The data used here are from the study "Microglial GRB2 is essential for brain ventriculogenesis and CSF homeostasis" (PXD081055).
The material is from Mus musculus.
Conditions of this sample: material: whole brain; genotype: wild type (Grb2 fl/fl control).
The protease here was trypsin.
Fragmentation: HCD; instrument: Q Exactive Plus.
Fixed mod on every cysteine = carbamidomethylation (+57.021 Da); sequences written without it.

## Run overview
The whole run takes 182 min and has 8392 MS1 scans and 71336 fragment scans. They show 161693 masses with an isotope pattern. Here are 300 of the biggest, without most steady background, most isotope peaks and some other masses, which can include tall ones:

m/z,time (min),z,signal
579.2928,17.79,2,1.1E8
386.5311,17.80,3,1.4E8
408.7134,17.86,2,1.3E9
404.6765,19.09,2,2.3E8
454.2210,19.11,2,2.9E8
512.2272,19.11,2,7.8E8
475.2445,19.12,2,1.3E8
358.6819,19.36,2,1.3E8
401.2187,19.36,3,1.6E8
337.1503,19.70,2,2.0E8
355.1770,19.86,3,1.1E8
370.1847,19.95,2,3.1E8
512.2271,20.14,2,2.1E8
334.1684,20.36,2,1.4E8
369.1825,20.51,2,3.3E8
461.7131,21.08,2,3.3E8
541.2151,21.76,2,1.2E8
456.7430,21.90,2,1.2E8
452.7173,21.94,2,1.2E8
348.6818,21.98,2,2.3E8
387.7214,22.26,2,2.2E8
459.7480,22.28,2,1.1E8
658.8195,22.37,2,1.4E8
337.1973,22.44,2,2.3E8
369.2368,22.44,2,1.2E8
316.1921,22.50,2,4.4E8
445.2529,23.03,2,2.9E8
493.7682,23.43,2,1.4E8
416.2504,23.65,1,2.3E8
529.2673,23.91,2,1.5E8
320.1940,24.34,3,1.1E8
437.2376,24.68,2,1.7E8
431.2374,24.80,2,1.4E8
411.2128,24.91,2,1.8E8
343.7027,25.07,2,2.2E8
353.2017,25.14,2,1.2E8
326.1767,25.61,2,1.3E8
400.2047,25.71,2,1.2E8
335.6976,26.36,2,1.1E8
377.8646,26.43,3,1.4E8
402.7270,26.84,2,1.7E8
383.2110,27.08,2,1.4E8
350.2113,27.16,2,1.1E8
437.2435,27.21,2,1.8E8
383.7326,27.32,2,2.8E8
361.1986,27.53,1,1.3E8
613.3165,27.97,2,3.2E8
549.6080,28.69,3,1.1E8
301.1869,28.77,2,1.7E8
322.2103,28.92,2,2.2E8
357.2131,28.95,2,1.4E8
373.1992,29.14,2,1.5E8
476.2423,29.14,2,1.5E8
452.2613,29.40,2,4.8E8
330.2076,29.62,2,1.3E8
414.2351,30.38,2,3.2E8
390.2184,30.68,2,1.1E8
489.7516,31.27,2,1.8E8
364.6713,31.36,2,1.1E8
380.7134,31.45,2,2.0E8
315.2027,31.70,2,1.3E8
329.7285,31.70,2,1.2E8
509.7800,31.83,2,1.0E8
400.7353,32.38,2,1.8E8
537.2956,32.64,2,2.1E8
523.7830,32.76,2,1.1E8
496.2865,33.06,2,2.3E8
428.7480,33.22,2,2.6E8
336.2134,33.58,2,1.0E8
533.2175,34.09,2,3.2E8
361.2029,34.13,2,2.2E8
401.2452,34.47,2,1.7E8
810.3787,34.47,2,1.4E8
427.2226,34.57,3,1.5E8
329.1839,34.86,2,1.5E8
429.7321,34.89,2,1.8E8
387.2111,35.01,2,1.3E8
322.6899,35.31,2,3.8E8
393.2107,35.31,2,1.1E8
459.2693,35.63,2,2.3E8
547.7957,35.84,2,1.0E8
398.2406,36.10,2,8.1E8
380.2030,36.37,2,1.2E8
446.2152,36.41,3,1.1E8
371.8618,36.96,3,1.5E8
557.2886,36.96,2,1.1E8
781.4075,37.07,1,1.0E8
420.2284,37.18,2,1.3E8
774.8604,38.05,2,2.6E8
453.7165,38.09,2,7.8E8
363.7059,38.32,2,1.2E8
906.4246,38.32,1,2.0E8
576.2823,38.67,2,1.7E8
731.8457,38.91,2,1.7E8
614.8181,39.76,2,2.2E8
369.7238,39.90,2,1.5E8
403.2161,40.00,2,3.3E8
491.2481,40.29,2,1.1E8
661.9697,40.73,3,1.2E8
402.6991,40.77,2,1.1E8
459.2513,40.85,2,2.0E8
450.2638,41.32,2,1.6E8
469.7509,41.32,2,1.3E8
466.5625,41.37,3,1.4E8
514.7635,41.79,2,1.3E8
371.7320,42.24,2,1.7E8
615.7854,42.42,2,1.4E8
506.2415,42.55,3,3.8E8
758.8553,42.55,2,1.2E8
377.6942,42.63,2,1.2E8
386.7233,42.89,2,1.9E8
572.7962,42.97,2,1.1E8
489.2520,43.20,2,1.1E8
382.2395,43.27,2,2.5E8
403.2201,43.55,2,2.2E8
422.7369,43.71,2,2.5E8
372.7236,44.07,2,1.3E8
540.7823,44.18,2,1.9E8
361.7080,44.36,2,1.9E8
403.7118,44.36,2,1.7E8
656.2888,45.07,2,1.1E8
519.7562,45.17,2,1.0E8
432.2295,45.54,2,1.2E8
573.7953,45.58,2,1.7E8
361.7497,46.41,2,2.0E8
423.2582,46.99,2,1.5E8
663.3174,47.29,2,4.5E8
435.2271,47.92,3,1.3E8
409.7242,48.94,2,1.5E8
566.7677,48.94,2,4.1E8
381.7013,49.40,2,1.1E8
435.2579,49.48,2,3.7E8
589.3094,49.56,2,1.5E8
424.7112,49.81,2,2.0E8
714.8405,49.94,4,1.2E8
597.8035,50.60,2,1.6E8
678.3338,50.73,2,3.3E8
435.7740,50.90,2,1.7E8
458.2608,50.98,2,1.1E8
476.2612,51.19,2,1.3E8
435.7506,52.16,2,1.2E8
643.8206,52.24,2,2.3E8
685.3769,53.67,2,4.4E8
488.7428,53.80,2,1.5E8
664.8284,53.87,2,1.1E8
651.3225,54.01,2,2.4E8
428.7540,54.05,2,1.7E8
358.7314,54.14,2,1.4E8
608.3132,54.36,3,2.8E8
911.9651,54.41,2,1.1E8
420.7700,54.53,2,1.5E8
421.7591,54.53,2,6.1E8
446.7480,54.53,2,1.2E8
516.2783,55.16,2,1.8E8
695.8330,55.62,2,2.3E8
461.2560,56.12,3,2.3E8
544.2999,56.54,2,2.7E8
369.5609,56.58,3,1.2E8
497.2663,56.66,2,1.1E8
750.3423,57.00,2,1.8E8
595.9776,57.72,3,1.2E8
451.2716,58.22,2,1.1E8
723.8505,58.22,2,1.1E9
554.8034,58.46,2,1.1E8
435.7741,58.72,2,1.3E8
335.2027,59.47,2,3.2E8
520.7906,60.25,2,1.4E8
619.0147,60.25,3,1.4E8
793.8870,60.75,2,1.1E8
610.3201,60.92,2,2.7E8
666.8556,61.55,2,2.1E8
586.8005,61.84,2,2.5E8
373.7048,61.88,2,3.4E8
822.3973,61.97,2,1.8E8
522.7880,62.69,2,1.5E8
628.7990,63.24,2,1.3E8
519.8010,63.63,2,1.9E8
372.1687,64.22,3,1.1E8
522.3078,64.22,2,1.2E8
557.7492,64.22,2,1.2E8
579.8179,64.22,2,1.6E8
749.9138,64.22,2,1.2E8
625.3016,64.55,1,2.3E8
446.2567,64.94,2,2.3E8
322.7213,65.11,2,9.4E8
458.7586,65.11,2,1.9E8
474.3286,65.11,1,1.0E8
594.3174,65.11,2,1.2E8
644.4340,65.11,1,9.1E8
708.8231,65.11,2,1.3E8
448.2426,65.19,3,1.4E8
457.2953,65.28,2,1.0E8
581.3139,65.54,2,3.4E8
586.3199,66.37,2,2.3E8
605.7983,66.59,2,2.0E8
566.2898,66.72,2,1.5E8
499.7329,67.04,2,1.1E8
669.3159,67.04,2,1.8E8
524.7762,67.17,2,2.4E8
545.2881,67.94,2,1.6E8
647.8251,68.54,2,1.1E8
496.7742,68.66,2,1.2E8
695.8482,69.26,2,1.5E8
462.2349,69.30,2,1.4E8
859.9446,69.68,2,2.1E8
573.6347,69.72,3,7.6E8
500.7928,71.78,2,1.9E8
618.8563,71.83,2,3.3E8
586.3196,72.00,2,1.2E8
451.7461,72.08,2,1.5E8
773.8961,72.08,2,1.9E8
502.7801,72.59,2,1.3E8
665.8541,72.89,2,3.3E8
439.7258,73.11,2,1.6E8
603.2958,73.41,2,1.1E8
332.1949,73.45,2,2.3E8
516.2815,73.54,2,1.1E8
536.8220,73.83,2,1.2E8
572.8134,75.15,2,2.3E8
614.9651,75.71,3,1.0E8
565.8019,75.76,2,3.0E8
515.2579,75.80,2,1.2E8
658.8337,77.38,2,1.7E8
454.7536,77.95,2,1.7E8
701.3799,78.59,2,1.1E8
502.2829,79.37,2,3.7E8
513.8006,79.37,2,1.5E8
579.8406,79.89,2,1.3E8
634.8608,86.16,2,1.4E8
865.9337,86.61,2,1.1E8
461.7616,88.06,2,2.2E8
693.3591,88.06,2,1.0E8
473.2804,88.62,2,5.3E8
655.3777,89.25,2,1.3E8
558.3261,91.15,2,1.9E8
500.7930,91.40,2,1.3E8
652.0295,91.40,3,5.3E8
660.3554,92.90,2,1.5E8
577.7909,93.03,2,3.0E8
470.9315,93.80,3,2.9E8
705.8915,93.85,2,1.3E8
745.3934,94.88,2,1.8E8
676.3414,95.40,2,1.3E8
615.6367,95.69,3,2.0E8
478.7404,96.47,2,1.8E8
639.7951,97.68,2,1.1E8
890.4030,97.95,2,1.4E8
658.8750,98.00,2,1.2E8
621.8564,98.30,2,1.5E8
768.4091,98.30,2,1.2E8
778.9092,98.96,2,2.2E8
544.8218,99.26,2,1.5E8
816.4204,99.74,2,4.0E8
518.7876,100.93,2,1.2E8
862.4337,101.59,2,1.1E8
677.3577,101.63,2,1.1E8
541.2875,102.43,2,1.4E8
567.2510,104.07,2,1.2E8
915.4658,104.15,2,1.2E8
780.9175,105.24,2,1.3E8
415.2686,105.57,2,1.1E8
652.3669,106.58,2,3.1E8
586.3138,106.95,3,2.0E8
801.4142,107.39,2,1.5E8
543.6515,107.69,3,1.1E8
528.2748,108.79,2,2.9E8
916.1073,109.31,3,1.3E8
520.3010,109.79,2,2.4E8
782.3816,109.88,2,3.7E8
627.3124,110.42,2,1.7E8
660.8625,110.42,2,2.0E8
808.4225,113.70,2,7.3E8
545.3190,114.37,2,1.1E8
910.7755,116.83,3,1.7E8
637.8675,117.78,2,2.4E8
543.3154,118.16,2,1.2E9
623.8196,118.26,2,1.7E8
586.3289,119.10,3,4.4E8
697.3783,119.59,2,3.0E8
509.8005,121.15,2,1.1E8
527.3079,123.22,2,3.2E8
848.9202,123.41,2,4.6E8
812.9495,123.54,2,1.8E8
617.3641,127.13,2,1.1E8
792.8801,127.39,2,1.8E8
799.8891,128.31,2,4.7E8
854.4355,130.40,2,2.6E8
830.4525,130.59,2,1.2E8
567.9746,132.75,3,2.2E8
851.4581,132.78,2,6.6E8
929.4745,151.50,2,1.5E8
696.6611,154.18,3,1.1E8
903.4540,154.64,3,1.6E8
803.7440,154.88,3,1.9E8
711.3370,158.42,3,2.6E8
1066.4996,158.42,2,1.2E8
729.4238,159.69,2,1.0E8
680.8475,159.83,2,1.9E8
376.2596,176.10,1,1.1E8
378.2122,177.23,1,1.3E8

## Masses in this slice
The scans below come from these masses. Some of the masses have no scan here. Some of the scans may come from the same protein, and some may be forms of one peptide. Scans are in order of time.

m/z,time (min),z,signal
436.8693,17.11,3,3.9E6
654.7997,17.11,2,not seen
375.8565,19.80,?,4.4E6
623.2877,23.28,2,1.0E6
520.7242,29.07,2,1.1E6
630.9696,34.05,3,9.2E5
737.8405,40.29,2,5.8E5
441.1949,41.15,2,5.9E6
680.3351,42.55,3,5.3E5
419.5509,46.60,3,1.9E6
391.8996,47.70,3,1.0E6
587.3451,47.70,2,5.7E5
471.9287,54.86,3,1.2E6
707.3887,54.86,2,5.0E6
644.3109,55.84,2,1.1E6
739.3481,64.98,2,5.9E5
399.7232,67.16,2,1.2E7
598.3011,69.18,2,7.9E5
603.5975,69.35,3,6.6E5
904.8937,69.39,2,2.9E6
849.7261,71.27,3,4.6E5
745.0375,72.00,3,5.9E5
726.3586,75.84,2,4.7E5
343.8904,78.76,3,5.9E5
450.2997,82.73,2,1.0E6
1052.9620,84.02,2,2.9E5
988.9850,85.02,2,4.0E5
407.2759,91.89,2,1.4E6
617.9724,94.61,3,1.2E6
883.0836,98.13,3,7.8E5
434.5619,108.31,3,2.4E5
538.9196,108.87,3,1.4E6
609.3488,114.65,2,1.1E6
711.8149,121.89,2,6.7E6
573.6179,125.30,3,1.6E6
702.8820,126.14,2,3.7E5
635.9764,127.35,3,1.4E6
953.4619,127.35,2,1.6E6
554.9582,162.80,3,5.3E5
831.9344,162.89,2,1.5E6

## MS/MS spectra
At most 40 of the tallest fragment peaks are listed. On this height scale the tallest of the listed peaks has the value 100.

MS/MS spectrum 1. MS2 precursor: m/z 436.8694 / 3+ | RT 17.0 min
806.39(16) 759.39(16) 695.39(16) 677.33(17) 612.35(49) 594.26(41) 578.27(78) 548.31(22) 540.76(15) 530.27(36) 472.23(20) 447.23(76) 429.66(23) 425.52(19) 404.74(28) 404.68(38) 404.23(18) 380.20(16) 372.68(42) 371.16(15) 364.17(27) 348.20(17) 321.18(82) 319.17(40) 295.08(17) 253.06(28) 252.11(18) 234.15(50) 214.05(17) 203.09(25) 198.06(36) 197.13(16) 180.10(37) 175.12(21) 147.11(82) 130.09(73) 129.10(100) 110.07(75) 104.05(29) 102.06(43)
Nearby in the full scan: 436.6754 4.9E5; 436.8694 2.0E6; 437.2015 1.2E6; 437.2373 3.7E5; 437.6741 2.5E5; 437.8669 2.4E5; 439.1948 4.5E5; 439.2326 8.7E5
Best match: NNHHEENISSK
Match confidence: 99%
Peak identities:
- imm(E), 102.06
- imm(H), 110.07
- y1-H2O, 129.10
- y1-NH3, 130.09
- y1, 147.11
- y2, 234.15
- b4^2, 252.11
- y3, 321.18
- b7-NH3^2, 429.66
- y8^2, 472.23
- y9^2, 540.76
- y5, 548.31
- y7, 806.39

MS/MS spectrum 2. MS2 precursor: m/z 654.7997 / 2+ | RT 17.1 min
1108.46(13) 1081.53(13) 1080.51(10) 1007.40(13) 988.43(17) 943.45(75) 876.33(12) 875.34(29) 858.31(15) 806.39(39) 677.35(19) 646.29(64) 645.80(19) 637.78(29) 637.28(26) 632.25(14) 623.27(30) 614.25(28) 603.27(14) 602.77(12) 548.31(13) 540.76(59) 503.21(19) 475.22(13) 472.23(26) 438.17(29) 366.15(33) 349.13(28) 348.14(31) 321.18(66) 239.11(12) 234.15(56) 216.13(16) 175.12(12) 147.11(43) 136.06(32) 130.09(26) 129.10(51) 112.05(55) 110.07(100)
Same neutral mass as scan 1, at another charge and at about the same time. Shared peaks include scan 1's y1, y2, y3, y5, y7, y8^2 and y9^2.
Best match: NNHHEENISSK
Match confidence: 99%
Peak identities:
- imm(H), 110.07
- y1-H2O, 129.10
- y1-NH3, 130.09
- y1, 147.11
- y2-H2O, 216.13
- y2, 234.15
- y3, 321.18
- b3-H2O, 348.14
- b3-NH3, 349.13
- b3, 366.15
- b7^2, 438.17
- y8^2, 472.23
- a4, 475.22
- b4, 503.21
- y9^2, 540.76
- y5, 548.31
- b5, 632.25
- precursor-H2O^2, 645.80
- precursor-NH3^2, 646.29
- y6, 677.35
- y7, 806.39
- b7-NH3, 858.31
- b7, 875.34
- y8, 943.45
- b8, 988.43
- y9, 1080.51

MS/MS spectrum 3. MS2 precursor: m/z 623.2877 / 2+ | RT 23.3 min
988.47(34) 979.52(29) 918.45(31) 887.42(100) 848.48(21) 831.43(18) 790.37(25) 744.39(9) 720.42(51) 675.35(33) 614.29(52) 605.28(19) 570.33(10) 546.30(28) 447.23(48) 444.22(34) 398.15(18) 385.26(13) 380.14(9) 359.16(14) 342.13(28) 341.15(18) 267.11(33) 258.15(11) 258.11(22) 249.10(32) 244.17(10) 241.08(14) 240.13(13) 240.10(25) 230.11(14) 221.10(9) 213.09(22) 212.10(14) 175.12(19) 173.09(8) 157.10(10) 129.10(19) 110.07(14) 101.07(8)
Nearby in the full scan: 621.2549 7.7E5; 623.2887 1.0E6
Best match: QETPDEVGSQR
Match confidence: 99%
Peak identities:
- a1, 101.07
- y1, 175.12
- int PD, 213.09
- a2, 230.11
- b2-H2O, 240.10
- b2-NH3, 241.08
- b2, 258.11
- b3-H2O, 341.15
- b3-NH3, 342.13
- b3, 359.16
- y8^2, 444.22
- y4, 447.23
- y5, 546.30
- precursor-H2O^2, 614.29
- y6, 675.35
- y7, 790.37
- y8, 887.42
- y9, 988.47
Probably mixed in: GVTASSSSPASAPK, 2+, precursor 623.82. Ions: b2 157.10, y2 244.17, b3 258.15, y6 570.33, y8 744.39, y10 918.45

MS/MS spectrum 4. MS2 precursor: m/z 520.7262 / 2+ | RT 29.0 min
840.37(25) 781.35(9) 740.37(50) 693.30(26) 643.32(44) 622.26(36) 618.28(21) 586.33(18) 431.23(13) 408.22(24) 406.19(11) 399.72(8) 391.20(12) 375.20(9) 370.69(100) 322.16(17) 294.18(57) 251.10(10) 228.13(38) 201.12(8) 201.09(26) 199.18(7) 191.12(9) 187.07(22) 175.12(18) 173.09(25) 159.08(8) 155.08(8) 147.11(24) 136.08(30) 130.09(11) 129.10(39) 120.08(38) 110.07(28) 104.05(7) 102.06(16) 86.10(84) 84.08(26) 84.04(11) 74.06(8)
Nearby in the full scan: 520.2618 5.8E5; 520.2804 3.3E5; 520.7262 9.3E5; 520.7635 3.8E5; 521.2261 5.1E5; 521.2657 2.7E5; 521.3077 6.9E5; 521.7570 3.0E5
Best match: AEFASEACR
Match confidence: 99%
Peak identities:
- imm(E-H2O), 84.04
- imm(E), 102.06
- imm(F), 120.08
- a2, 173.09
- y1, 175.12
- b2, 201.09
- y3, 406.19
- y5, 622.26
- y6, 693.30
- y7, 840.37

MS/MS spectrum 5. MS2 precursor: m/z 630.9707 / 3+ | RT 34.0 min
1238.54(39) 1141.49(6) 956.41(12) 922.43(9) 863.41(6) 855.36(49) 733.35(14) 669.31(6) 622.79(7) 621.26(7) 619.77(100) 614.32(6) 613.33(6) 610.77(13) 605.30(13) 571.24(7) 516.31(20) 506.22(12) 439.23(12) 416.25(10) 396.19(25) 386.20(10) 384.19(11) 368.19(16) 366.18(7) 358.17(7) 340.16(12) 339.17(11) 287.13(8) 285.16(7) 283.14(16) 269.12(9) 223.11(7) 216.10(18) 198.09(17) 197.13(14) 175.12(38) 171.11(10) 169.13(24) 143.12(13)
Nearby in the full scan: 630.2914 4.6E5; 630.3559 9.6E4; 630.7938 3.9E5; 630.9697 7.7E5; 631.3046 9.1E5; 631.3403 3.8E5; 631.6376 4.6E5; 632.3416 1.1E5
Best match: AVNTAPVPGQTPHDESDR
Match confidence: 99%
Peak identities:
- a2, 143.12
- int PV-CO, 169.13
- b2, 171.11
- y1, 175.12
- int PV, 197.13
- int NT-H2O, 198.09
- int NT, 216.10
- int NTA-H2O, 269.12
- int PGQ, 283.14
- b3, 285.16
- int NTA, 287.13
- b4-H2O, 368.19
- int NTAP, 384.19
- b4, 386.20
- b5-H2O, 439.23
- y4, 506.22
- y10^2, 571.24
- y11-H2O^2, 610.77
- y11^2, 619.77
- y12^2, 669.31
- y7, 855.36
- y8, 956.41
- y10, 1141.49
- y11, 1238.54

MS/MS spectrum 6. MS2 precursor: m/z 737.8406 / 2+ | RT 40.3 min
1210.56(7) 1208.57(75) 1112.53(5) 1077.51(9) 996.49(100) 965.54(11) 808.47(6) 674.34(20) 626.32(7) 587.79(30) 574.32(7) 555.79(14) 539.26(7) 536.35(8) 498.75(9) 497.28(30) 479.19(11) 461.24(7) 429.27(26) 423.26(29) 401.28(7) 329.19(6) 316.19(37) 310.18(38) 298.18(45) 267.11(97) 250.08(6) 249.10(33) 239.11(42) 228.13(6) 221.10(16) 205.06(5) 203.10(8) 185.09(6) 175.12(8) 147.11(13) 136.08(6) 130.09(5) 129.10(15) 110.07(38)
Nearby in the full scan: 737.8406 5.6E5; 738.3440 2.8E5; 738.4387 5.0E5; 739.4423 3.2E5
Best match: HEPDPCLEPAPGR
Match confidence: 99%
Peak identities:
- imm(H), 110.07
- y1, 175.12
- a2, 239.11
- b2-H2O, 249.10
- b2, 267.11
- y3, 329.19
- b4, 479.19
- y5, 497.28
- y9^2, 498.75
- y6, 626.32
- y9, 996.49
- y11, 1208.57

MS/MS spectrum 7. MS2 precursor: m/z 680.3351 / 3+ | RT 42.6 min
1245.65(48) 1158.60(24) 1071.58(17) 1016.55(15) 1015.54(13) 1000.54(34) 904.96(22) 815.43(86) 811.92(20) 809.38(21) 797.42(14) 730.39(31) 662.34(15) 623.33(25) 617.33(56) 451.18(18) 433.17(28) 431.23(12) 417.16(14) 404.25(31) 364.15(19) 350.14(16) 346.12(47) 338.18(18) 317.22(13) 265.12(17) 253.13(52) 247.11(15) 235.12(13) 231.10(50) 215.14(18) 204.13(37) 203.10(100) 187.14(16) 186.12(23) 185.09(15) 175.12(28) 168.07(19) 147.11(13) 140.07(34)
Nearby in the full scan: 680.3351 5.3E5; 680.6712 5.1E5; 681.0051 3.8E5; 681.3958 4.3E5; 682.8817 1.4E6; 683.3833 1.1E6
Best match: TEDAYTISSAGKPTPSTQGK
Match confidence: 99%
Peak identities:
- y1, 147.11
- int PS, 185.09
- y2-H2O, 186.12
- int TI-CO, 187.14
- a2, 203.10
- y2, 204.13
- int TI, 215.14
- b2, 231.10
- int YT-H2O, 247.11
- int YT, 265.12
- b3, 346.12
- int DAY, 350.14
- b4, 417.16
- int DAYT, 451.18
- y6, 617.33
- y13^2, 623.33
- y15^2, 730.39
- y8-H2O, 797.42
- y16^2, 811.92
- y8, 815.43
- y18^2, 904.96
- y10, 1000.54
- y11, 1071.58
- y12, 1158.60
- y13, 1245.65

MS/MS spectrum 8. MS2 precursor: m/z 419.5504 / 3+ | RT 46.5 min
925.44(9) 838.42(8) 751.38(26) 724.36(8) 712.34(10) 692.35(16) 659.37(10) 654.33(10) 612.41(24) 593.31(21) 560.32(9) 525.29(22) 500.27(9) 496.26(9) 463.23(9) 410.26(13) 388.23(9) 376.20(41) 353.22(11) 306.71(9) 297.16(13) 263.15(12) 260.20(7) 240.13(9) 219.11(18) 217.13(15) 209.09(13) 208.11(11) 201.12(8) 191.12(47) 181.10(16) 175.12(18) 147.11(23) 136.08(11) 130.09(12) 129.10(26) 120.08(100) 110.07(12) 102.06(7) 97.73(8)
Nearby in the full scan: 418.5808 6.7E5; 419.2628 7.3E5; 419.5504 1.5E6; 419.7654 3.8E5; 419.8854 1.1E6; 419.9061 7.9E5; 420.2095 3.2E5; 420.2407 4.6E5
Best match: AFLSSPEHVNR
Match confidence: 99%
Peak identities:
- imm(E), 102.06
- imm(H), 110.07
- imm(F), 120.08
- y1, 175.12
- a2, 191.12
- int LS, 201.12
- b2, 219.11
- y4^2, 263.15
- y6^2, 376.20
- y3, 388.23
- y8^2, 463.23
- y4, 525.29
- y5, 654.33
- y6, 751.38
- y7, 838.42
- y8, 925.44

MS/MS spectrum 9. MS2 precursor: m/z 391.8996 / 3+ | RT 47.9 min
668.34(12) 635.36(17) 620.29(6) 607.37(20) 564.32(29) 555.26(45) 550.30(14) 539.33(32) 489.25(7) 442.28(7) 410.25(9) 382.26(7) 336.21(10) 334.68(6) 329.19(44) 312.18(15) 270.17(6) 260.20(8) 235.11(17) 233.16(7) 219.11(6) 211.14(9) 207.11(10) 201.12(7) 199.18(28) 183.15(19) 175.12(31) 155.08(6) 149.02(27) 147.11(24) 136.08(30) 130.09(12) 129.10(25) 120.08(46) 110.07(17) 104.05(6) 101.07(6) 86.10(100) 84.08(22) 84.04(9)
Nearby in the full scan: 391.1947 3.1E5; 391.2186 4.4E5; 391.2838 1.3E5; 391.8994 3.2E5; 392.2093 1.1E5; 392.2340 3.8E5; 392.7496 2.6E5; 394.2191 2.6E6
Best match: RPGVPGAPLPGR
Match confidence: 99%
Peak identities:
- imm(L/I), 86.10
- y1, 175.12
- y5^2, 270.17
- y3, 329.19
- a4, 382.26
- b4, 410.25
- y4, 442.28
- y5, 539.33
- b6, 564.32
- a7, 607.37
- b7, 635.36

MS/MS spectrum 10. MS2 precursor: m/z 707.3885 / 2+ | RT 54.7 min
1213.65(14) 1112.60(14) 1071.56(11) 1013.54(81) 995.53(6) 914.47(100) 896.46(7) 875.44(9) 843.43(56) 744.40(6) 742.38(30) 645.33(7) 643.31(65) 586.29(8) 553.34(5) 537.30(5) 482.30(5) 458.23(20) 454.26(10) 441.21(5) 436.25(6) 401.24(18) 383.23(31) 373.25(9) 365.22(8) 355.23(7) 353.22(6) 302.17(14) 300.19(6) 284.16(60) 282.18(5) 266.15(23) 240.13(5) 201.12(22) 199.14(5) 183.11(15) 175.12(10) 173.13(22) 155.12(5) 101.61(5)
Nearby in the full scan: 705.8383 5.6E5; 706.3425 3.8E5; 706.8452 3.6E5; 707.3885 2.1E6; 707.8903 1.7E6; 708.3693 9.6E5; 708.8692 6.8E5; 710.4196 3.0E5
Best match: VTTVVATVGQGPER
Match confidence: 99%
Peak identities:
- a2, 173.13
- y1, 175.12
- b2-H2O, 183.11
- int VV, 199.14
- b2, 201.12
- int TVV-H2O, 282.18
- b3-H2O, 284.16
- int TVV, 300.19
- b3, 302.17
- b4-H2O, 383.23
- y4-NH3, 441.21
- y4, 458.23
- b5-H2O, 482.30
- b6-H2O, 553.34
- y5, 586.29
- y6, 643.31
- y7, 742.38
- y8, 843.43
- y9-H2O, 896.46
- y9, 914.47
- y10-H2O, 995.53
- y10, 1013.54
- y11, 1112.60
- y12, 1213.65
Probably mixed in: VASSPVMVSNPATR, 2+, precursor 708.37. Ions: y6 645.33, y7 744.40, y8 875.44, y10 1071.56

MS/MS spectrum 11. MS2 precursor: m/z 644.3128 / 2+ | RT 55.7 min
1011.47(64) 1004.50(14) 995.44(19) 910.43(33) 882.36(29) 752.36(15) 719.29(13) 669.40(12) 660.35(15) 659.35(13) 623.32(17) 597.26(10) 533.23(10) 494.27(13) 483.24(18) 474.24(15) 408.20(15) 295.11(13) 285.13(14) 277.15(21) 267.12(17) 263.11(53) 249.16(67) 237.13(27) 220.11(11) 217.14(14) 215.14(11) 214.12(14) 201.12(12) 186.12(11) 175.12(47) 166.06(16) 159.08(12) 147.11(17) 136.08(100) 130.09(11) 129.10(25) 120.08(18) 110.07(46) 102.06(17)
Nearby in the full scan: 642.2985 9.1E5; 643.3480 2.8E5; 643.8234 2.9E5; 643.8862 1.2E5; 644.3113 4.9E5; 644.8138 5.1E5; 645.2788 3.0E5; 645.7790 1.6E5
Best match: YLTGTEEVYGR
Match confidence: 99%
Peak identities:
- imm(E), 102.06
- imm(Y), 136.08
- int TG, 159.08
- y1, 175.12
- int LT, 215.14
- a2, 249.16
- b2, 277.15
- y4, 494.27
- y5, 623.32
- y6, 752.36
- y8, 910.43
- y9, 1011.47

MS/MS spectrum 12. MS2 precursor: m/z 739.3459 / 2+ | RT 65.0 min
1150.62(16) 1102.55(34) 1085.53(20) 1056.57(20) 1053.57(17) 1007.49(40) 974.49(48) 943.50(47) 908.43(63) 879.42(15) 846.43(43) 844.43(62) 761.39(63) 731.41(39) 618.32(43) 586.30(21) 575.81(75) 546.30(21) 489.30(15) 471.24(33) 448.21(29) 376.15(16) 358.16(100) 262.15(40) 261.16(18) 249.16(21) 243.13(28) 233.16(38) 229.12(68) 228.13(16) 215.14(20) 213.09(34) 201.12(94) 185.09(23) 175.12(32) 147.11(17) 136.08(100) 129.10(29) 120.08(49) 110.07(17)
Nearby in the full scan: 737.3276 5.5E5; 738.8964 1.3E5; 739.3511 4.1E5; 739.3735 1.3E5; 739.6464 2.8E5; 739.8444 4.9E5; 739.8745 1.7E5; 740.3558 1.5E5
Best match: DPYQQDLGIGESR
Match confidence: 90%
Peak identities:
- imm(Y), 136.08
- y1, 175.12
- a2, 185.09
- b2, 213.09
- int GIG, 228.13
- y2, 262.15
- b3, 376.15
- y4, 448.21
- y6, 618.32
- y7, 731.41
- y8, 846.43
- y9, 974.49
- y10-NH3, 1085.53
- y10, 1102.55
Probably mixed in: DIELVM(ox)SQANVSR, 2+, precursor 739.37. Ions: b2 229.12, b3 358.16, b4 471.24, y5 546.30, y7 761.39, y8 908.43, y9 1007.49

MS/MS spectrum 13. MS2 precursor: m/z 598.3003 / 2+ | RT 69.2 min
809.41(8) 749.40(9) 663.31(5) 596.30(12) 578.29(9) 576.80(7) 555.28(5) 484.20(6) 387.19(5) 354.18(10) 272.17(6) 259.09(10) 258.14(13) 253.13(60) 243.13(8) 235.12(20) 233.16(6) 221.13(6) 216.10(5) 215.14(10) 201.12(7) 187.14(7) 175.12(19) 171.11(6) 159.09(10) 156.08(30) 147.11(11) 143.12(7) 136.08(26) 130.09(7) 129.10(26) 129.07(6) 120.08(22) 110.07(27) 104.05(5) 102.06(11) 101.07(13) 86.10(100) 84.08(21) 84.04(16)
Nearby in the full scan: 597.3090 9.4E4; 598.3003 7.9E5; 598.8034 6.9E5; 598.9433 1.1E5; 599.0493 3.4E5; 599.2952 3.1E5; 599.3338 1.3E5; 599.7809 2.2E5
Best match: SGLENVELTPH
Match confidence: 99%
Peak identities:
- imm(E-H2O), 84.04
- imm(L/I), 86.10
- imm(E), 102.06
- imm(H), 110.07
- int GL-CO, 143.12
- y1, 156.08
- int GL, 171.11
- int LT-CO, 187.14
- int LT, 215.14
- y2-H2O, 235.12
- int LE, 243.13
- y2, 253.13
- b3, 258.14
- y3, 354.18
- b4, 387.19
- b5-NH3, 484.20
- y5-H2O, 578.29
- y5, 596.30
- y7, 809.41

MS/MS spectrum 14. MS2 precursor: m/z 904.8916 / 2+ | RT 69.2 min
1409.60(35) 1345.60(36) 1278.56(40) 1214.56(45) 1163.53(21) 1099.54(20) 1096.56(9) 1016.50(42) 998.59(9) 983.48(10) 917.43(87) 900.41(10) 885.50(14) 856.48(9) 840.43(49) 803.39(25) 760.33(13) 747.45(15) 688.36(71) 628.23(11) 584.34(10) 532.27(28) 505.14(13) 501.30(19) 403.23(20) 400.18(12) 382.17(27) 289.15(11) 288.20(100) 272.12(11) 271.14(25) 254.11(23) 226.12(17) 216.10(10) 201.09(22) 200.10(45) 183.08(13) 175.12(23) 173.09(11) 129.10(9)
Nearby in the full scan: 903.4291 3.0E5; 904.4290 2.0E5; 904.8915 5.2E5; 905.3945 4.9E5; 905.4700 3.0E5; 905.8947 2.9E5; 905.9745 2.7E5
Best match: EAAQMDM(ox)VNDGVEDLR
Match confidence: 99%
Peak identities:
- a2, 173.09
- y1, 175.12
- b2-H2O, 183.08
- int AQ, 200.10
- b2, 201.09
- b3-H2O, 254.11
- int AAQ, 271.14
- b3, 272.12
- y2, 288.20
- b4-H2O, 382.17
- b4, 400.18
- y3, 403.23
- y4, 532.27
- b6-H2O, 628.23
- y6, 688.36
- y13-H2O^2, 760.33
- y7, 803.39
- y8-NH3, 900.41
- y8, 917.43
- y9, 1016.50
- y10, 1163.53
- y11-CH4SO, 1214.56
- y11, 1278.56
- y12-CH4SO, 1345.60
- y12, 1409.60

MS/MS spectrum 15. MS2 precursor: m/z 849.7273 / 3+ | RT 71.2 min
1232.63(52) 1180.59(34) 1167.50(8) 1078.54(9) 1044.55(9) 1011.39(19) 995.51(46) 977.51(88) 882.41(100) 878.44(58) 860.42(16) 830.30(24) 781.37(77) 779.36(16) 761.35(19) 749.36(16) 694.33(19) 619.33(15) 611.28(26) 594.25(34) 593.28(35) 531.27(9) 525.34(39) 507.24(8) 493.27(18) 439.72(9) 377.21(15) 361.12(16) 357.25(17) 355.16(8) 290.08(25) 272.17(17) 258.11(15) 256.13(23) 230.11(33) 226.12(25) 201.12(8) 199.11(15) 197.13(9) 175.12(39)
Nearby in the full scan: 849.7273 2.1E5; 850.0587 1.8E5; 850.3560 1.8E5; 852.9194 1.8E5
Best match: QPEQQPAVCEAEGQLTSTSETTR
Match confidence: 99%
Peak identities:
- y1, 175.12
- b2, 226.12
- int EQ-CO, 230.11
- int EQ, 258.11
- int CE, 290.08
- b3, 355.16
- int CEA, 361.12
- y3, 377.21
- y5, 593.28
- b5-NH3, 594.25
- b5, 611.28
- y6, 694.33
- b7-H2O, 761.35
- b7, 779.36
- y7, 781.37
- b8-H2O, 860.42
- b8, 878.44
- y8, 882.41
- y9-H2O, 977.51
- y9, 995.51
- b10, 1167.50
- y11, 1180.59

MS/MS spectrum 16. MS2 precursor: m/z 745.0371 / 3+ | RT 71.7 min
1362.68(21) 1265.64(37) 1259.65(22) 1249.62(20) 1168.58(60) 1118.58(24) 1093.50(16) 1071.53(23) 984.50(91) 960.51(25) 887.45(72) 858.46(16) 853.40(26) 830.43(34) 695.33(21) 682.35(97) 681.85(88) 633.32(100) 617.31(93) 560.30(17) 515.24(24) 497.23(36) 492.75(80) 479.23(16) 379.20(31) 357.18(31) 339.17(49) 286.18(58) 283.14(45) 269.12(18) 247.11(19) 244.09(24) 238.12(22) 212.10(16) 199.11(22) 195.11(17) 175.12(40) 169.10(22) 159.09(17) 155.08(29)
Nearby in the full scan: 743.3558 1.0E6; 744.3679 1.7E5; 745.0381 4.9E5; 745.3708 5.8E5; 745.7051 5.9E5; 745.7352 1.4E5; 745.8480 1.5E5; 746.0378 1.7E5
Best match: ASPTGTPGTTPPPSPGGGVGGAAWR
Match confidence: 98%
Peak identities:
- int PG, 155.08
- imm(W), 159.09
- y1, 175.12
- int PP, 195.11
- int PT, 199.11
- int PGG, 212.10
- b3-H2O, 238.12
- int PGGG, 269.12
- b4-H2O, 339.17
- b4, 357.18
- int PPPS, 379.20
- y11^2, 492.75
- b6-H2O, 497.23
- b6, 515.24
- y5, 560.30
- y6, 617.31
- y14^2, 633.32
- y15^2, 681.85
- y15^2 iso1, 682.35
- y9, 830.43
- b10-H2O, 853.40
- y10, 887.45
- y11, 984.50
- y12, 1071.53
- y13, 1168.58
- y14, 1265.64
- y15, 1362.68

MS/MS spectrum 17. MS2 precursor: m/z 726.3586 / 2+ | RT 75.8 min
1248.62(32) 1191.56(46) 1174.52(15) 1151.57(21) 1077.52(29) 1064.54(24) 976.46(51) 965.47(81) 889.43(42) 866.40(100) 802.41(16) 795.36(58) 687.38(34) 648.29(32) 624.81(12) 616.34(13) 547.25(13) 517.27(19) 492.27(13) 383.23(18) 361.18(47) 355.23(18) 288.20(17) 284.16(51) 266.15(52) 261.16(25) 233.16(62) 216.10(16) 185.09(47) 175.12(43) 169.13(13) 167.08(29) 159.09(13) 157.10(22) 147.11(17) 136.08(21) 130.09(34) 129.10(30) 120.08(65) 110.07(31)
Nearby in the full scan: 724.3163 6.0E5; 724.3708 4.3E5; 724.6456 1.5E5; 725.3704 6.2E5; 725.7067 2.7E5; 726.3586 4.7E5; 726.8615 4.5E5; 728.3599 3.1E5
Best match: LFNTSSDAVNLDR
Match confidence: 99%
Peak identities:
- imm(F), 120.08
- y1, 175.12
- a2, 233.16
- b2, 261.16
- y4, 517.27
- y5, 616.34
- y6, 687.38
- y7, 802.41
- y8, 889.43
- y9, 976.46
- y10, 1077.52
- y11-NH3, 1174.52
- y11, 1191.56
Probably mixed in: TTPSVVAFTADGER, 2+, precursor 725.86. Ions: y3 361.18, y5 547.25, y6 648.29, y7 795.36, y8 866.40, y9 965.47, y10 1064.54, y11 1151.57, y12 1248.62

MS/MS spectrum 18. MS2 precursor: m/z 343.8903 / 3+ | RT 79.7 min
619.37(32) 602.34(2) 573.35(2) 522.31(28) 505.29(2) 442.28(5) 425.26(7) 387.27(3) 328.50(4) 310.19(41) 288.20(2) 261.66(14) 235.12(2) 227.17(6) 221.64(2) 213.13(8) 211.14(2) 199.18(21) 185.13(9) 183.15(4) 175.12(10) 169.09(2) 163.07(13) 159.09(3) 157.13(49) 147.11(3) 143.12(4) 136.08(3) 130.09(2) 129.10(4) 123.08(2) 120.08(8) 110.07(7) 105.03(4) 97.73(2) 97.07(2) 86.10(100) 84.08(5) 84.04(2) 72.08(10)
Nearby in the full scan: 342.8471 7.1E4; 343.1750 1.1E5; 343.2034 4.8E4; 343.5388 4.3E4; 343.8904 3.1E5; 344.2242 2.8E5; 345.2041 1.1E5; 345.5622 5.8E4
Best match: AILIPPHLR
Match confidence: 99%
Peak identities:
- imm(L/I), 86.10
- imm(H), 110.07
- a2, 157.13
- y1, 175.12
- int IP-CO, 183.15
- b2, 185.13
- int IL-CO, 199.18
- int IP, 211.14
- y3^2, 213.13
- int IL, 227.17
- int PH, 235.12
- y4^2, 261.66
- y2, 288.20
- y5^2, 310.19
- y3, 425.26
- y4-NH3, 505.29
- y4, 522.31
- y5-NH3, 602.34
- y5, 619.37

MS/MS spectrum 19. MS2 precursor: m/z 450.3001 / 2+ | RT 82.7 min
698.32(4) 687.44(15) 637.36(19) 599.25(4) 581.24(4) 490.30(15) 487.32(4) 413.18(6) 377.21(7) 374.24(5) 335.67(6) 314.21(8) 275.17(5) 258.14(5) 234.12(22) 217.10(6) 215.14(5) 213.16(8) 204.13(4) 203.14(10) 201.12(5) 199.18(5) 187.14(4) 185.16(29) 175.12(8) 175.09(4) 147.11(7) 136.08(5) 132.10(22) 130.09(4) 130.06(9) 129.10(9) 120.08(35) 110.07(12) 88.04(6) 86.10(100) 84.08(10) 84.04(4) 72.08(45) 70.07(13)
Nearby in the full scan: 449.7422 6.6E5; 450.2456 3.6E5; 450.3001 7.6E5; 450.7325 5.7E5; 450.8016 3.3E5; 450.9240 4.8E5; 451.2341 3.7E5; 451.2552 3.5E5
Best match: VLSLLVQK
Match confidence: 99%
Peak identities:
- imm(V), 72.08
- imm(Q-NH3), 84.04
- imm(K-NH3), 84.08
- imm(L/I), 86.10
- y1-H2O, 129.10
- y1-NH3, 130.09
- y1, 147.11
- a2, 185.16
- int LS, 201.12
- b2, 213.16
- y2-NH3, 258.14
- y2, 275.17
- int LSL, 314.21
- y3, 374.24
- y4, 487.32
- y6, 687.44

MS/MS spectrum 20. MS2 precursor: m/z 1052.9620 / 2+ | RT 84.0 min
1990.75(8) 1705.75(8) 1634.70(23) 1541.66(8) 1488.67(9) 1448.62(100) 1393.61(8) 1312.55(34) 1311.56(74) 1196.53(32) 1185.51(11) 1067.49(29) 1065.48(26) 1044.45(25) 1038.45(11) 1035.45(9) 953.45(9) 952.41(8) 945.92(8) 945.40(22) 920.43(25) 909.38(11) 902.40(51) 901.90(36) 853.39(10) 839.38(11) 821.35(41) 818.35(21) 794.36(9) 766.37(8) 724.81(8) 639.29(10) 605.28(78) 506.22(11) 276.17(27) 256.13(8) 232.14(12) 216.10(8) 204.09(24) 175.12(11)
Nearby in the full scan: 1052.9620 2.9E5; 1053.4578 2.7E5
Best match: TNSPAWHDEFVTDVCNGR
Match confidence: 99%
Peak identities:
- y1, 175.12
- b2, 216.10
- y2, 232.14
- int SPA, 256.13
- y4, 506.22
- y5, 605.28
- b6-H2O, 639.29
- y12^2, 724.81
- b7, 794.36
- y7, 821.35
- y15^2, 901.90
- y8-H2O, 902.40
- b8, 909.38
- y8, 920.43
- y16^2, 945.40
- b9, 1038.45
- precursor-NH3^2, 1044.45
- y9, 1067.49
- b10, 1185.51
- y10, 1196.53
- y11, 1311.56
- y12, 1448.62
- y13, 1634.70
- y14, 1705.75

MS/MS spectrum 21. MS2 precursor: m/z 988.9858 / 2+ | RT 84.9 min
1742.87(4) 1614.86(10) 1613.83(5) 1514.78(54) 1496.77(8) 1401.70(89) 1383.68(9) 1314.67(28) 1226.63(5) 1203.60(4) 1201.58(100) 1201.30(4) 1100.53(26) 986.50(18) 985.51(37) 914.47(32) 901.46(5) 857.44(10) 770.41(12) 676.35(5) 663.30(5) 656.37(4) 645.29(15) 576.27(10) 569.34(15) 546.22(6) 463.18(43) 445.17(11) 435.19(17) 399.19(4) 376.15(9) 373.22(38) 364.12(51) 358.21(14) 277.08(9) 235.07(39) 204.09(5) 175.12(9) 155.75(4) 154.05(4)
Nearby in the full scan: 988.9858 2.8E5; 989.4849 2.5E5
Best match: SM(ox)EVLSITDAGSGGSPVPTR
Match confidence: 99%
Peak identities:
- y1, 175.12
- b2, 235.07
- int M(ox)E, 277.08
- b3, 364.12
- y3, 373.22
- int M(ox)EV, 376.15
- b4-CH4SO, 399.19
- a4, 435.19
- b4-H2O, 445.17
- b4, 463.18
- y5, 569.34
- b5, 576.27
- b6-H2O, 645.29
- y6, 656.37
- b6, 663.30
- y8, 770.41
- y9, 857.44
- y10, 914.47
- y11, 985.51
- y12, 1100.53
- y13, 1201.58
- y14, 1314.67
- y15-H2O, 1383.68
- y15, 1401.70
- y16-H2O, 1496.77
- y16, 1514.78
- y17, 1613.83
- y18, 1742.87

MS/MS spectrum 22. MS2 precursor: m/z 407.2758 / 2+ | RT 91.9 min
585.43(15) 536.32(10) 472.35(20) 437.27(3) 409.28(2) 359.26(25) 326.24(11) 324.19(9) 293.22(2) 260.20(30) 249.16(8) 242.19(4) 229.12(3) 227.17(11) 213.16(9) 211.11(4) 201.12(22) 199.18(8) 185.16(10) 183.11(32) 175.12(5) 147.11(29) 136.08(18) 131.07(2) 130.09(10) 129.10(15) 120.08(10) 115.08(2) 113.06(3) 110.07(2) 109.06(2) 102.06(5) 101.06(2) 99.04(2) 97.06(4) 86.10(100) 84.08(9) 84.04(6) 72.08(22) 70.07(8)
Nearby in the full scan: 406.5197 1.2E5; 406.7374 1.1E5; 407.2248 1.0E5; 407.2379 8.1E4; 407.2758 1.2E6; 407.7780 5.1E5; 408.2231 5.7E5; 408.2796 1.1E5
Best match: EVLLVLK
Match confidence: 99%
Peak identities:
- imm(V), 72.08
- imm(E-H2O), 84.04
- imm(K-NH3), 84.08
- imm(L/I), 86.10
- a1, 102.06
- y1-H2O, 129.10
- y1-NH3, 130.09
- y1, 147.11
- int VL-CO, 185.16
- int LL-CO, 199.18
- a2, 201.12
- b2-H2O, 211.11
- int VL, 213.16
- int LL, 227.17
- b2, 229.12
- y2-H2O, 242.19
- y2, 260.20
- y5^2, 293.22
- b3-H2O, 324.19
- int VLL, 326.24
- y3, 359.26
- b4-H2O, 437.27
- y4, 472.35
- y5, 585.43

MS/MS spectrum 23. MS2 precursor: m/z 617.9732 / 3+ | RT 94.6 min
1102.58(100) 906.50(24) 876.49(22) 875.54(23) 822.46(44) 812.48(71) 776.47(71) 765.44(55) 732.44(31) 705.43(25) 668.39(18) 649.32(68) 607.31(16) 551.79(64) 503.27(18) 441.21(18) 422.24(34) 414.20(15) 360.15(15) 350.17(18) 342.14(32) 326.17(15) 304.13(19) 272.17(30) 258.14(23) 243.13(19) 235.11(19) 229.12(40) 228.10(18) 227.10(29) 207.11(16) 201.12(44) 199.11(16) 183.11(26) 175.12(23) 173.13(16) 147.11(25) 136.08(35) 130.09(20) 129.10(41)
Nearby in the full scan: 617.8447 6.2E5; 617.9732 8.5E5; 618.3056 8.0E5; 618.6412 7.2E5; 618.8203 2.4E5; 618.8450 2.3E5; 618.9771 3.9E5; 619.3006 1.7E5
Best match: LDFSSAEPEVKPFEEK
Match confidence: 90%
Peak identities:
- y1-H2O, 129.10
- y1-NH3, 130.09
- y1, 147.11
- a2, 201.12
- b2, 229.12
- y2-H2O, 258.14
- int PEV, 326.17
- y9^2, 551.79
- y10-H2O^2, 607.31
- y5, 649.32
- y9, 1102.58

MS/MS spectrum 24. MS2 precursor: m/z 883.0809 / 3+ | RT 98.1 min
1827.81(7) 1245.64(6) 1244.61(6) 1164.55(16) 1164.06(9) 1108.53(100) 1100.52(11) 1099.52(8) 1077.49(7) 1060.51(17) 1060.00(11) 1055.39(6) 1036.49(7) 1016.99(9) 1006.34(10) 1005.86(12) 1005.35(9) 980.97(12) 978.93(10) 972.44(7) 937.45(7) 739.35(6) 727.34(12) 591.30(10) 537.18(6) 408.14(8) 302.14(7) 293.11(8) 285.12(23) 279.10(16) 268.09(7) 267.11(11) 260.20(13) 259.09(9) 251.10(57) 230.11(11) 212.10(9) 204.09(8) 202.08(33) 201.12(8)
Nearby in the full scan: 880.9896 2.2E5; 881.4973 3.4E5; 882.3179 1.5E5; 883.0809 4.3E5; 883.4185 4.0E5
Best match: NSTQPSASSEQERPWQEISDEIK at M+1
Match confidence: 90%
Peak identities:
- int IS, 201.12
- b2, 202.08
- int TQ-H2O, 212.10
- int TQ, 230.11
- y2, 260.20
- b3-H2O, 285.12
- y5, 591.30
- y15^2, 937.45
- y16^2, 980.97
- y18^2, 1060.00
- y18^2 iso1, 1060.51
- y19-H2O^2, 1099.52
- y19^2, 1108.53
- y10, 1244.61

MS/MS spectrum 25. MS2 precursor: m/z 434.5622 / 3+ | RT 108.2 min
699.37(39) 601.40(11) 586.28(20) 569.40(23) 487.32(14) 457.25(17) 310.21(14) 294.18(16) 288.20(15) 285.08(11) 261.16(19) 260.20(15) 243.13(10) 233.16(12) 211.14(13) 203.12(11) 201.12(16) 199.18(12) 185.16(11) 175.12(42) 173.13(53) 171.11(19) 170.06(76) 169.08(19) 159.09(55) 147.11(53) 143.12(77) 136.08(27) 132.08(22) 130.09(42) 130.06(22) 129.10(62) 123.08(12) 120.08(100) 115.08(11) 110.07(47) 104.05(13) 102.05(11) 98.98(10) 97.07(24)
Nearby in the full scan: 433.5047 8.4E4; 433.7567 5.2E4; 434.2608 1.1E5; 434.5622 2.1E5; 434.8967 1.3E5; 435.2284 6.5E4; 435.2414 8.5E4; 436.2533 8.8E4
Best match: WDFM(ox)HPIVLK
Match confidence: 90%
Peak identities:
- imm(M), 104.05
- imm(H), 110.07
- imm(F), 120.08
- y1-H2O, 129.10
- y1-NH3, 130.09
- y1, 147.11
- imm(W), 159.09
- y2, 260.20
- int PIV, 310.21
- y5, 569.40

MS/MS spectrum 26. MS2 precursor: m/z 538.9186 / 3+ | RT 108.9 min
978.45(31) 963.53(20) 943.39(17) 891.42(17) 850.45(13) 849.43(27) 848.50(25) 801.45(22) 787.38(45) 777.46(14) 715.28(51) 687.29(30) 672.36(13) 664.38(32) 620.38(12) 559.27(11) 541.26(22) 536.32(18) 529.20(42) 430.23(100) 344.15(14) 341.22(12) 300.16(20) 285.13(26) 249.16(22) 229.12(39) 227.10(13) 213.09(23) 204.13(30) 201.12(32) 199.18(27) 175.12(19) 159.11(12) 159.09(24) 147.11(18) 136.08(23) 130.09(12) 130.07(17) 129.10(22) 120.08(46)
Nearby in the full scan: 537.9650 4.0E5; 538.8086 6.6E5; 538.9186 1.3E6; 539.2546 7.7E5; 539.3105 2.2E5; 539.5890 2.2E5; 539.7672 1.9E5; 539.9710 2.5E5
Best match: HFEDWIDLEPEGK
Match confidence: 99%
Peak identities:
- imm(F), 120.08
- y1-H2O, 129.10
- y1-NH3, 130.09
- y1, 147.11
- imm(W), 159.09
- y2, 204.13
- int EP, 227.10
- b2, 285.13
- y4, 430.23
- b4, 529.20
- y5-H2O, 541.26
- y5, 559.27
- y6, 672.36
- a5, 687.29
- b5, 715.28
- y7, 787.38
- b7, 943.39
Probably mixed in: LDALQTFIR, 2+, precursor 538.81. Ions: y1 175.12, b2 229.12, b3 300.16, y4 536.32, y5 664.38, y6 777.46, y7 848.50, y8 963.53

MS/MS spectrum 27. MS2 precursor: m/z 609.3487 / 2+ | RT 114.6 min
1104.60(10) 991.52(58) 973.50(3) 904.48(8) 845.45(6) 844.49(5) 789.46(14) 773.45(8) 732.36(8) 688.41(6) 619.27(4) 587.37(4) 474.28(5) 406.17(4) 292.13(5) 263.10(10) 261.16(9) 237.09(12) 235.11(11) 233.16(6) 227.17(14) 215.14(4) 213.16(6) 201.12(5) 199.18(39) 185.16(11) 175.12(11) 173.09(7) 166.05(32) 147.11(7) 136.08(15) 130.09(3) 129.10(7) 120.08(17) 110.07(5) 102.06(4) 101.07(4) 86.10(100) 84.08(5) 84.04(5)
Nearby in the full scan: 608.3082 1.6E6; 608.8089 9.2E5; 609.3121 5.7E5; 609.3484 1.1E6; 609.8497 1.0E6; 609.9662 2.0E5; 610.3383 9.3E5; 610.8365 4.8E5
Best match: ILSDTTLWLR
Match confidence: 99%
Peak identities:
- imm(L/I), 86.10
- y1, 175.12
- a2, 199.18
- int LS, 201.12
- int TL, 215.14
- b2, 227.17
- y3, 474.28
- y4, 587.37
- y5, 688.41
- y6, 789.46
- y7, 904.48
- y8-H2O, 973.50
- y8, 991.52
- y9, 1104.60

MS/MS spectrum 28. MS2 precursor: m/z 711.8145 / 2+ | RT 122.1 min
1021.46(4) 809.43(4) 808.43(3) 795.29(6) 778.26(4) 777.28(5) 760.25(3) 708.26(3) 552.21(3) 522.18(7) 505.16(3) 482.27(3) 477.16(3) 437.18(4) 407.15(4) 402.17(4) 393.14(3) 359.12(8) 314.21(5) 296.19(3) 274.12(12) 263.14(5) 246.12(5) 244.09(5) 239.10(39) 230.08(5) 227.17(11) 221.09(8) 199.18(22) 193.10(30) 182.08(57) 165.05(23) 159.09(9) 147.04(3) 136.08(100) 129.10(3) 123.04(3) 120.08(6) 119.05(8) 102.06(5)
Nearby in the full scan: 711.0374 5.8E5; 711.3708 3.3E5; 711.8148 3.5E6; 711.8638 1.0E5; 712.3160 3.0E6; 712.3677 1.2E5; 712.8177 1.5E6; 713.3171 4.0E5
Best match: not identified

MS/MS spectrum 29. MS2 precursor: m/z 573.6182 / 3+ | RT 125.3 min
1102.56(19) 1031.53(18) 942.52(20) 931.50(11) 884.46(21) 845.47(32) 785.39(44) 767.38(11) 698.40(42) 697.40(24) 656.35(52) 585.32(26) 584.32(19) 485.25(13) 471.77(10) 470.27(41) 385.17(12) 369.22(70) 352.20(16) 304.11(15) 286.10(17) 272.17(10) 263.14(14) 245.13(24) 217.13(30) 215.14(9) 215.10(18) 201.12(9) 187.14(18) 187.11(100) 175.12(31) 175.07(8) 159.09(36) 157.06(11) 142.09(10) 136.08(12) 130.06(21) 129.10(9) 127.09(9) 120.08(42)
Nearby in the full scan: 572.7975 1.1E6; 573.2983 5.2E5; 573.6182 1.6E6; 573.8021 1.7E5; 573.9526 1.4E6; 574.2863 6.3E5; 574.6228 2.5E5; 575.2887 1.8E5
Best match: DVSDTVAFVEWTPPR
Match confidence: 99%
Peak identities:
- imm(F), 120.08
- imm(W), 159.09
- y1, 175.12
- a2, 187.11
- int TV, 201.12
- b2, 215.10
- y2, 272.17
- int SDT-H2O, 286.10
- int SDT, 304.11
- y3-NH3, 352.20
- y3, 369.22
- y4, 470.27
- y5, 656.35
- y6-H2O, 767.38
- y6, 785.39
- y7, 884.46
- y8, 1031.53
- y9, 1102.56

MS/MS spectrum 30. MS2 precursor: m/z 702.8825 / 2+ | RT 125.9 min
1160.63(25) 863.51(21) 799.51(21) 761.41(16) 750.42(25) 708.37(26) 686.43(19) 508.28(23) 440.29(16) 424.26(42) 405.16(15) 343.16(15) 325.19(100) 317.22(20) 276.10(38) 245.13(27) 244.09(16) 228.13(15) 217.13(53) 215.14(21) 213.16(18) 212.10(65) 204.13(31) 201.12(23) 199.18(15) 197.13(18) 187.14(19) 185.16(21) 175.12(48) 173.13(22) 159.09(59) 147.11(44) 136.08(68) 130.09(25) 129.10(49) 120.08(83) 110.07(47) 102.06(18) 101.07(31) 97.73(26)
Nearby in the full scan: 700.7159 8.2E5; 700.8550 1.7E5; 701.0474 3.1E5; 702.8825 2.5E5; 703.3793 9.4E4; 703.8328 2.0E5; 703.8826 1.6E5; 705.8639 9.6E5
Best match: PFCQLEVTLLGK
Match confidence: 70%
Peak identities:
- imm(Q), 101.07
- imm(E), 102.06
- imm(F), 120.08
- y1-H2O, 129.10
- y1-NH3, 130.09
- y1, 147.11
- y2, 204.13
- a2, 217.13
- b2, 245.13
- y3, 317.22
- b3, 405.16
- y10, 1160.63

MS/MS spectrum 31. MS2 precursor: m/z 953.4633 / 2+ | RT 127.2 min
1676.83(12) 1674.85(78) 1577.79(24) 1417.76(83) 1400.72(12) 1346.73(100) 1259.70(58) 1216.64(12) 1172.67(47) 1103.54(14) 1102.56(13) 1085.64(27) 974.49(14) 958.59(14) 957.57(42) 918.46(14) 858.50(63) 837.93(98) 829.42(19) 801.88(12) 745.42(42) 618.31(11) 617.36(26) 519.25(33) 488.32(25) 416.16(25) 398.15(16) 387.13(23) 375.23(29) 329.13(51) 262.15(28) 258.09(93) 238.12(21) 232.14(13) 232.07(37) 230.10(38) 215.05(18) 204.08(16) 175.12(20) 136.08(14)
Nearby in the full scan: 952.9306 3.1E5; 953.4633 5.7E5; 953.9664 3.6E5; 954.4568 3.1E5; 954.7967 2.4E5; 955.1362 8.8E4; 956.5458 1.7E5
Best match: ACPCASSSQVLQELLSR
Match confidence: 99%
Peak identities:
- y1, 175.12
- a2, 204.08
- int CP-CO, 230.10
- b2, 232.07
- int CP, 258.09
- y2, 262.15
- b3, 329.13
- y3, 375.23
- int PCAS, 416.16
- y4, 488.32
- y5, 617.36
- y6, 745.42
- y15-NH3^2, 829.42
- y15^2, 837.93
- y7, 858.50
- y8, 957.57
- y9, 1085.64
- y10, 1172.67
- y11, 1259.70
- y12, 1346.73
- y13, 1417.76
- y14, 1577.79
- y15, 1674.85

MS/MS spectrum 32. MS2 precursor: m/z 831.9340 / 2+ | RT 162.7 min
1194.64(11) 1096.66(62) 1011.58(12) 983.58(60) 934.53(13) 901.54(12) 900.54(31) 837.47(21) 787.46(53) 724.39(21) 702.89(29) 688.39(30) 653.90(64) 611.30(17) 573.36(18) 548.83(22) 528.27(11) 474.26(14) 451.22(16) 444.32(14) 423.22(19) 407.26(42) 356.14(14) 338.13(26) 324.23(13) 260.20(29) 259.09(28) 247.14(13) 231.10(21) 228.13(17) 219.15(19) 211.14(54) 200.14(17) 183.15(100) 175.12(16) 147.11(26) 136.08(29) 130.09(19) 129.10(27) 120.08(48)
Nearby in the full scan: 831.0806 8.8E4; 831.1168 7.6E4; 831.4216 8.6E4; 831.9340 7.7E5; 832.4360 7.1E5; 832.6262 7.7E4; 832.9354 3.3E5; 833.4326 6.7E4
Best match: EEPILT(ph)LVDEAIIK
Match confidence: 99%
Peak identities:
- y1-H2O, 129.10
- y1-NH3, 130.09
- y1, 147.11
- int PI-CO, 183.15
- int PI, 211.14
- a2, 231.10
- b2, 259.09
- y2, 260.20
- int PIL, 324.23
- b3-H2O, 338.13
- b3, 356.14
- y4, 444.32
- b4-H2O, 451.22
- y10-H3PO4^2, 548.83
- y5, 573.36
- y12-H3PO4^2, 653.90
- y6, 688.39
- y12^2, 702.89
- y7, 787.46
- y8, 900.54
- y9-H3PO4, 983.58
- y10-H3PO4, 1096.66
- y10, 1194.64

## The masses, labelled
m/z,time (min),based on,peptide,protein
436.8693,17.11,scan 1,NNHHEENISSK,Sptan1
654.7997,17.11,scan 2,NNHHEENISSK,Sptan1
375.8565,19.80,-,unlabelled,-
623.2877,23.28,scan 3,QETPDEVGSQR,Prkce
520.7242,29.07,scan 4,AEFASEACR,Selenof
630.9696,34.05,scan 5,AVNTAPVPGQTPHDESDR,Syt7 (or a close relative)
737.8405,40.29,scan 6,HEPDPCLEPAPGR,Brsk1
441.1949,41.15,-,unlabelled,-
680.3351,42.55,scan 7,TEDAYTISSAGKPTPSTQGK,Ccdc88a
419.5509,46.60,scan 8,AFLSSPEHVNR,Gstp1 (or a close relative)
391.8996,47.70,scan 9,RPGVPGAPLPGR,Dip2b
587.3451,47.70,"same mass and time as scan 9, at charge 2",RPGVPGAPLPGR,Dip2b
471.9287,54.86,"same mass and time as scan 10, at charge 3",VTTVVATVGQGPER,Gsk3a
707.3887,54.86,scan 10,VTTVVATVGQGPER,Gsk3a
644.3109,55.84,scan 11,YLTGTEEVYGR,Fam171b
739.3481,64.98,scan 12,DPYQQDLGIGESR,Bmpr2
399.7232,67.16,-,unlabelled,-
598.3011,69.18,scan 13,SGLENVELTPH,Fam171b
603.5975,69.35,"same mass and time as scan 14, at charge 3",EAAQMDM(ox)VNDGVEDLR,Gstp1
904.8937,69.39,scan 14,EAAQMDM(ox)VNDGVEDLR,Gstp1
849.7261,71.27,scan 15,QPEQQPAVCEAEGQLTSTSETTR,Slk
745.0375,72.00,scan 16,ASPTGTPGTTPPPSPGGGVGGAAWR,Brsk1
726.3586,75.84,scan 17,LFNTSSDAVNLDR,Usp46
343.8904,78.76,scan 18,AILIPPHLR,Gsk3a
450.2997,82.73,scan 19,VLSLLVQK,Zer1
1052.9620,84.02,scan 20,TNSPAWHDEFVTDVCNGR,Prkce
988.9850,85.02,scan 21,SM(ox)EVLSITDAGSGGSPVPTR,Brsk1
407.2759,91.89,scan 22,EVLLVLK,Cul5
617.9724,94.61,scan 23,LDFSSAEPEVKPFEEK,Dock9
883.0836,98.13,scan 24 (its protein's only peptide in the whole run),NSTQPSASSEQERPWQEISDEIK at M+1,Nwd2 (rests on one peptide)
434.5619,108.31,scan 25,WDFM(ox)HPIVLK,Cul5
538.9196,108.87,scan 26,HFEDWIDLEPEGK,Prkce
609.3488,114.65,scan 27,ILSDTTLWLR,Pdxdc1
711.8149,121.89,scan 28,unlabelled,-
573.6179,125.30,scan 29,DVSDTVAFVEWTPPR,Tnr
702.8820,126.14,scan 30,PFCQLEVTLLGK (uncertain),"Cul5, if the peptide is right"
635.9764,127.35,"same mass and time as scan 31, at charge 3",ACPCASSSQVLQELLSR,Tnr
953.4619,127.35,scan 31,ACPCASSSQVLQELLSR,Tnr
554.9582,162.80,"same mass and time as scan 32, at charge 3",EEPILT(ph)LVDEAIIK,Prkce
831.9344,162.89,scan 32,EEPILT(ph)LVDEAIIK,Prkce

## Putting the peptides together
- Scans 3, 20, 26 and 32: 4 peptides of Protein kinase C epsilon type (Prkce, P16054). These scans cover residues 60-77, 112-124, 226-236 and 705-718 of its 737 residues.
- Scans 6, 16 and 21: 3 peptides of Serine/threonine-protein kinase BRSK1 (Brsk1, Q5RJI5). These scans cover residues 290-302, 399-418 and 526-550 of its 778 residues.
- Scans 8 and 14: 2 peptides of Glutathione S-transferase P 1 (Gstp1, P19157). These scans cover residues 86-101 and 192-202 of its 210 residues. 1 of the peptides could also come from a close relative.
- Scans 10 and 18: 2 peptides of Glycogen synthase kinase-3 alpha (Gsk3a, Q2NL51). These scans cover residues 100-113 and 439-447 of its 490 residues.
- Scans 11 and 13: 2 peptides of Protein FAM171B (Fam171b, Q14CH0). These scans cover residues 241-251 and 513-523 of its 825 residues.
- Scans 22 and 25: 2 peptides of Cullin-5 (Cul5, Q9D5V5). These scans cover residues 19-28 and 436-442 of its 780 residues. Scan 30 may belong here too.
- Scans 29 and 31: 2 peptides of Tenascin-R (Tnr, Q8BYI9). These scans cover residues 124-140 and 514-528 of its 1358 residues.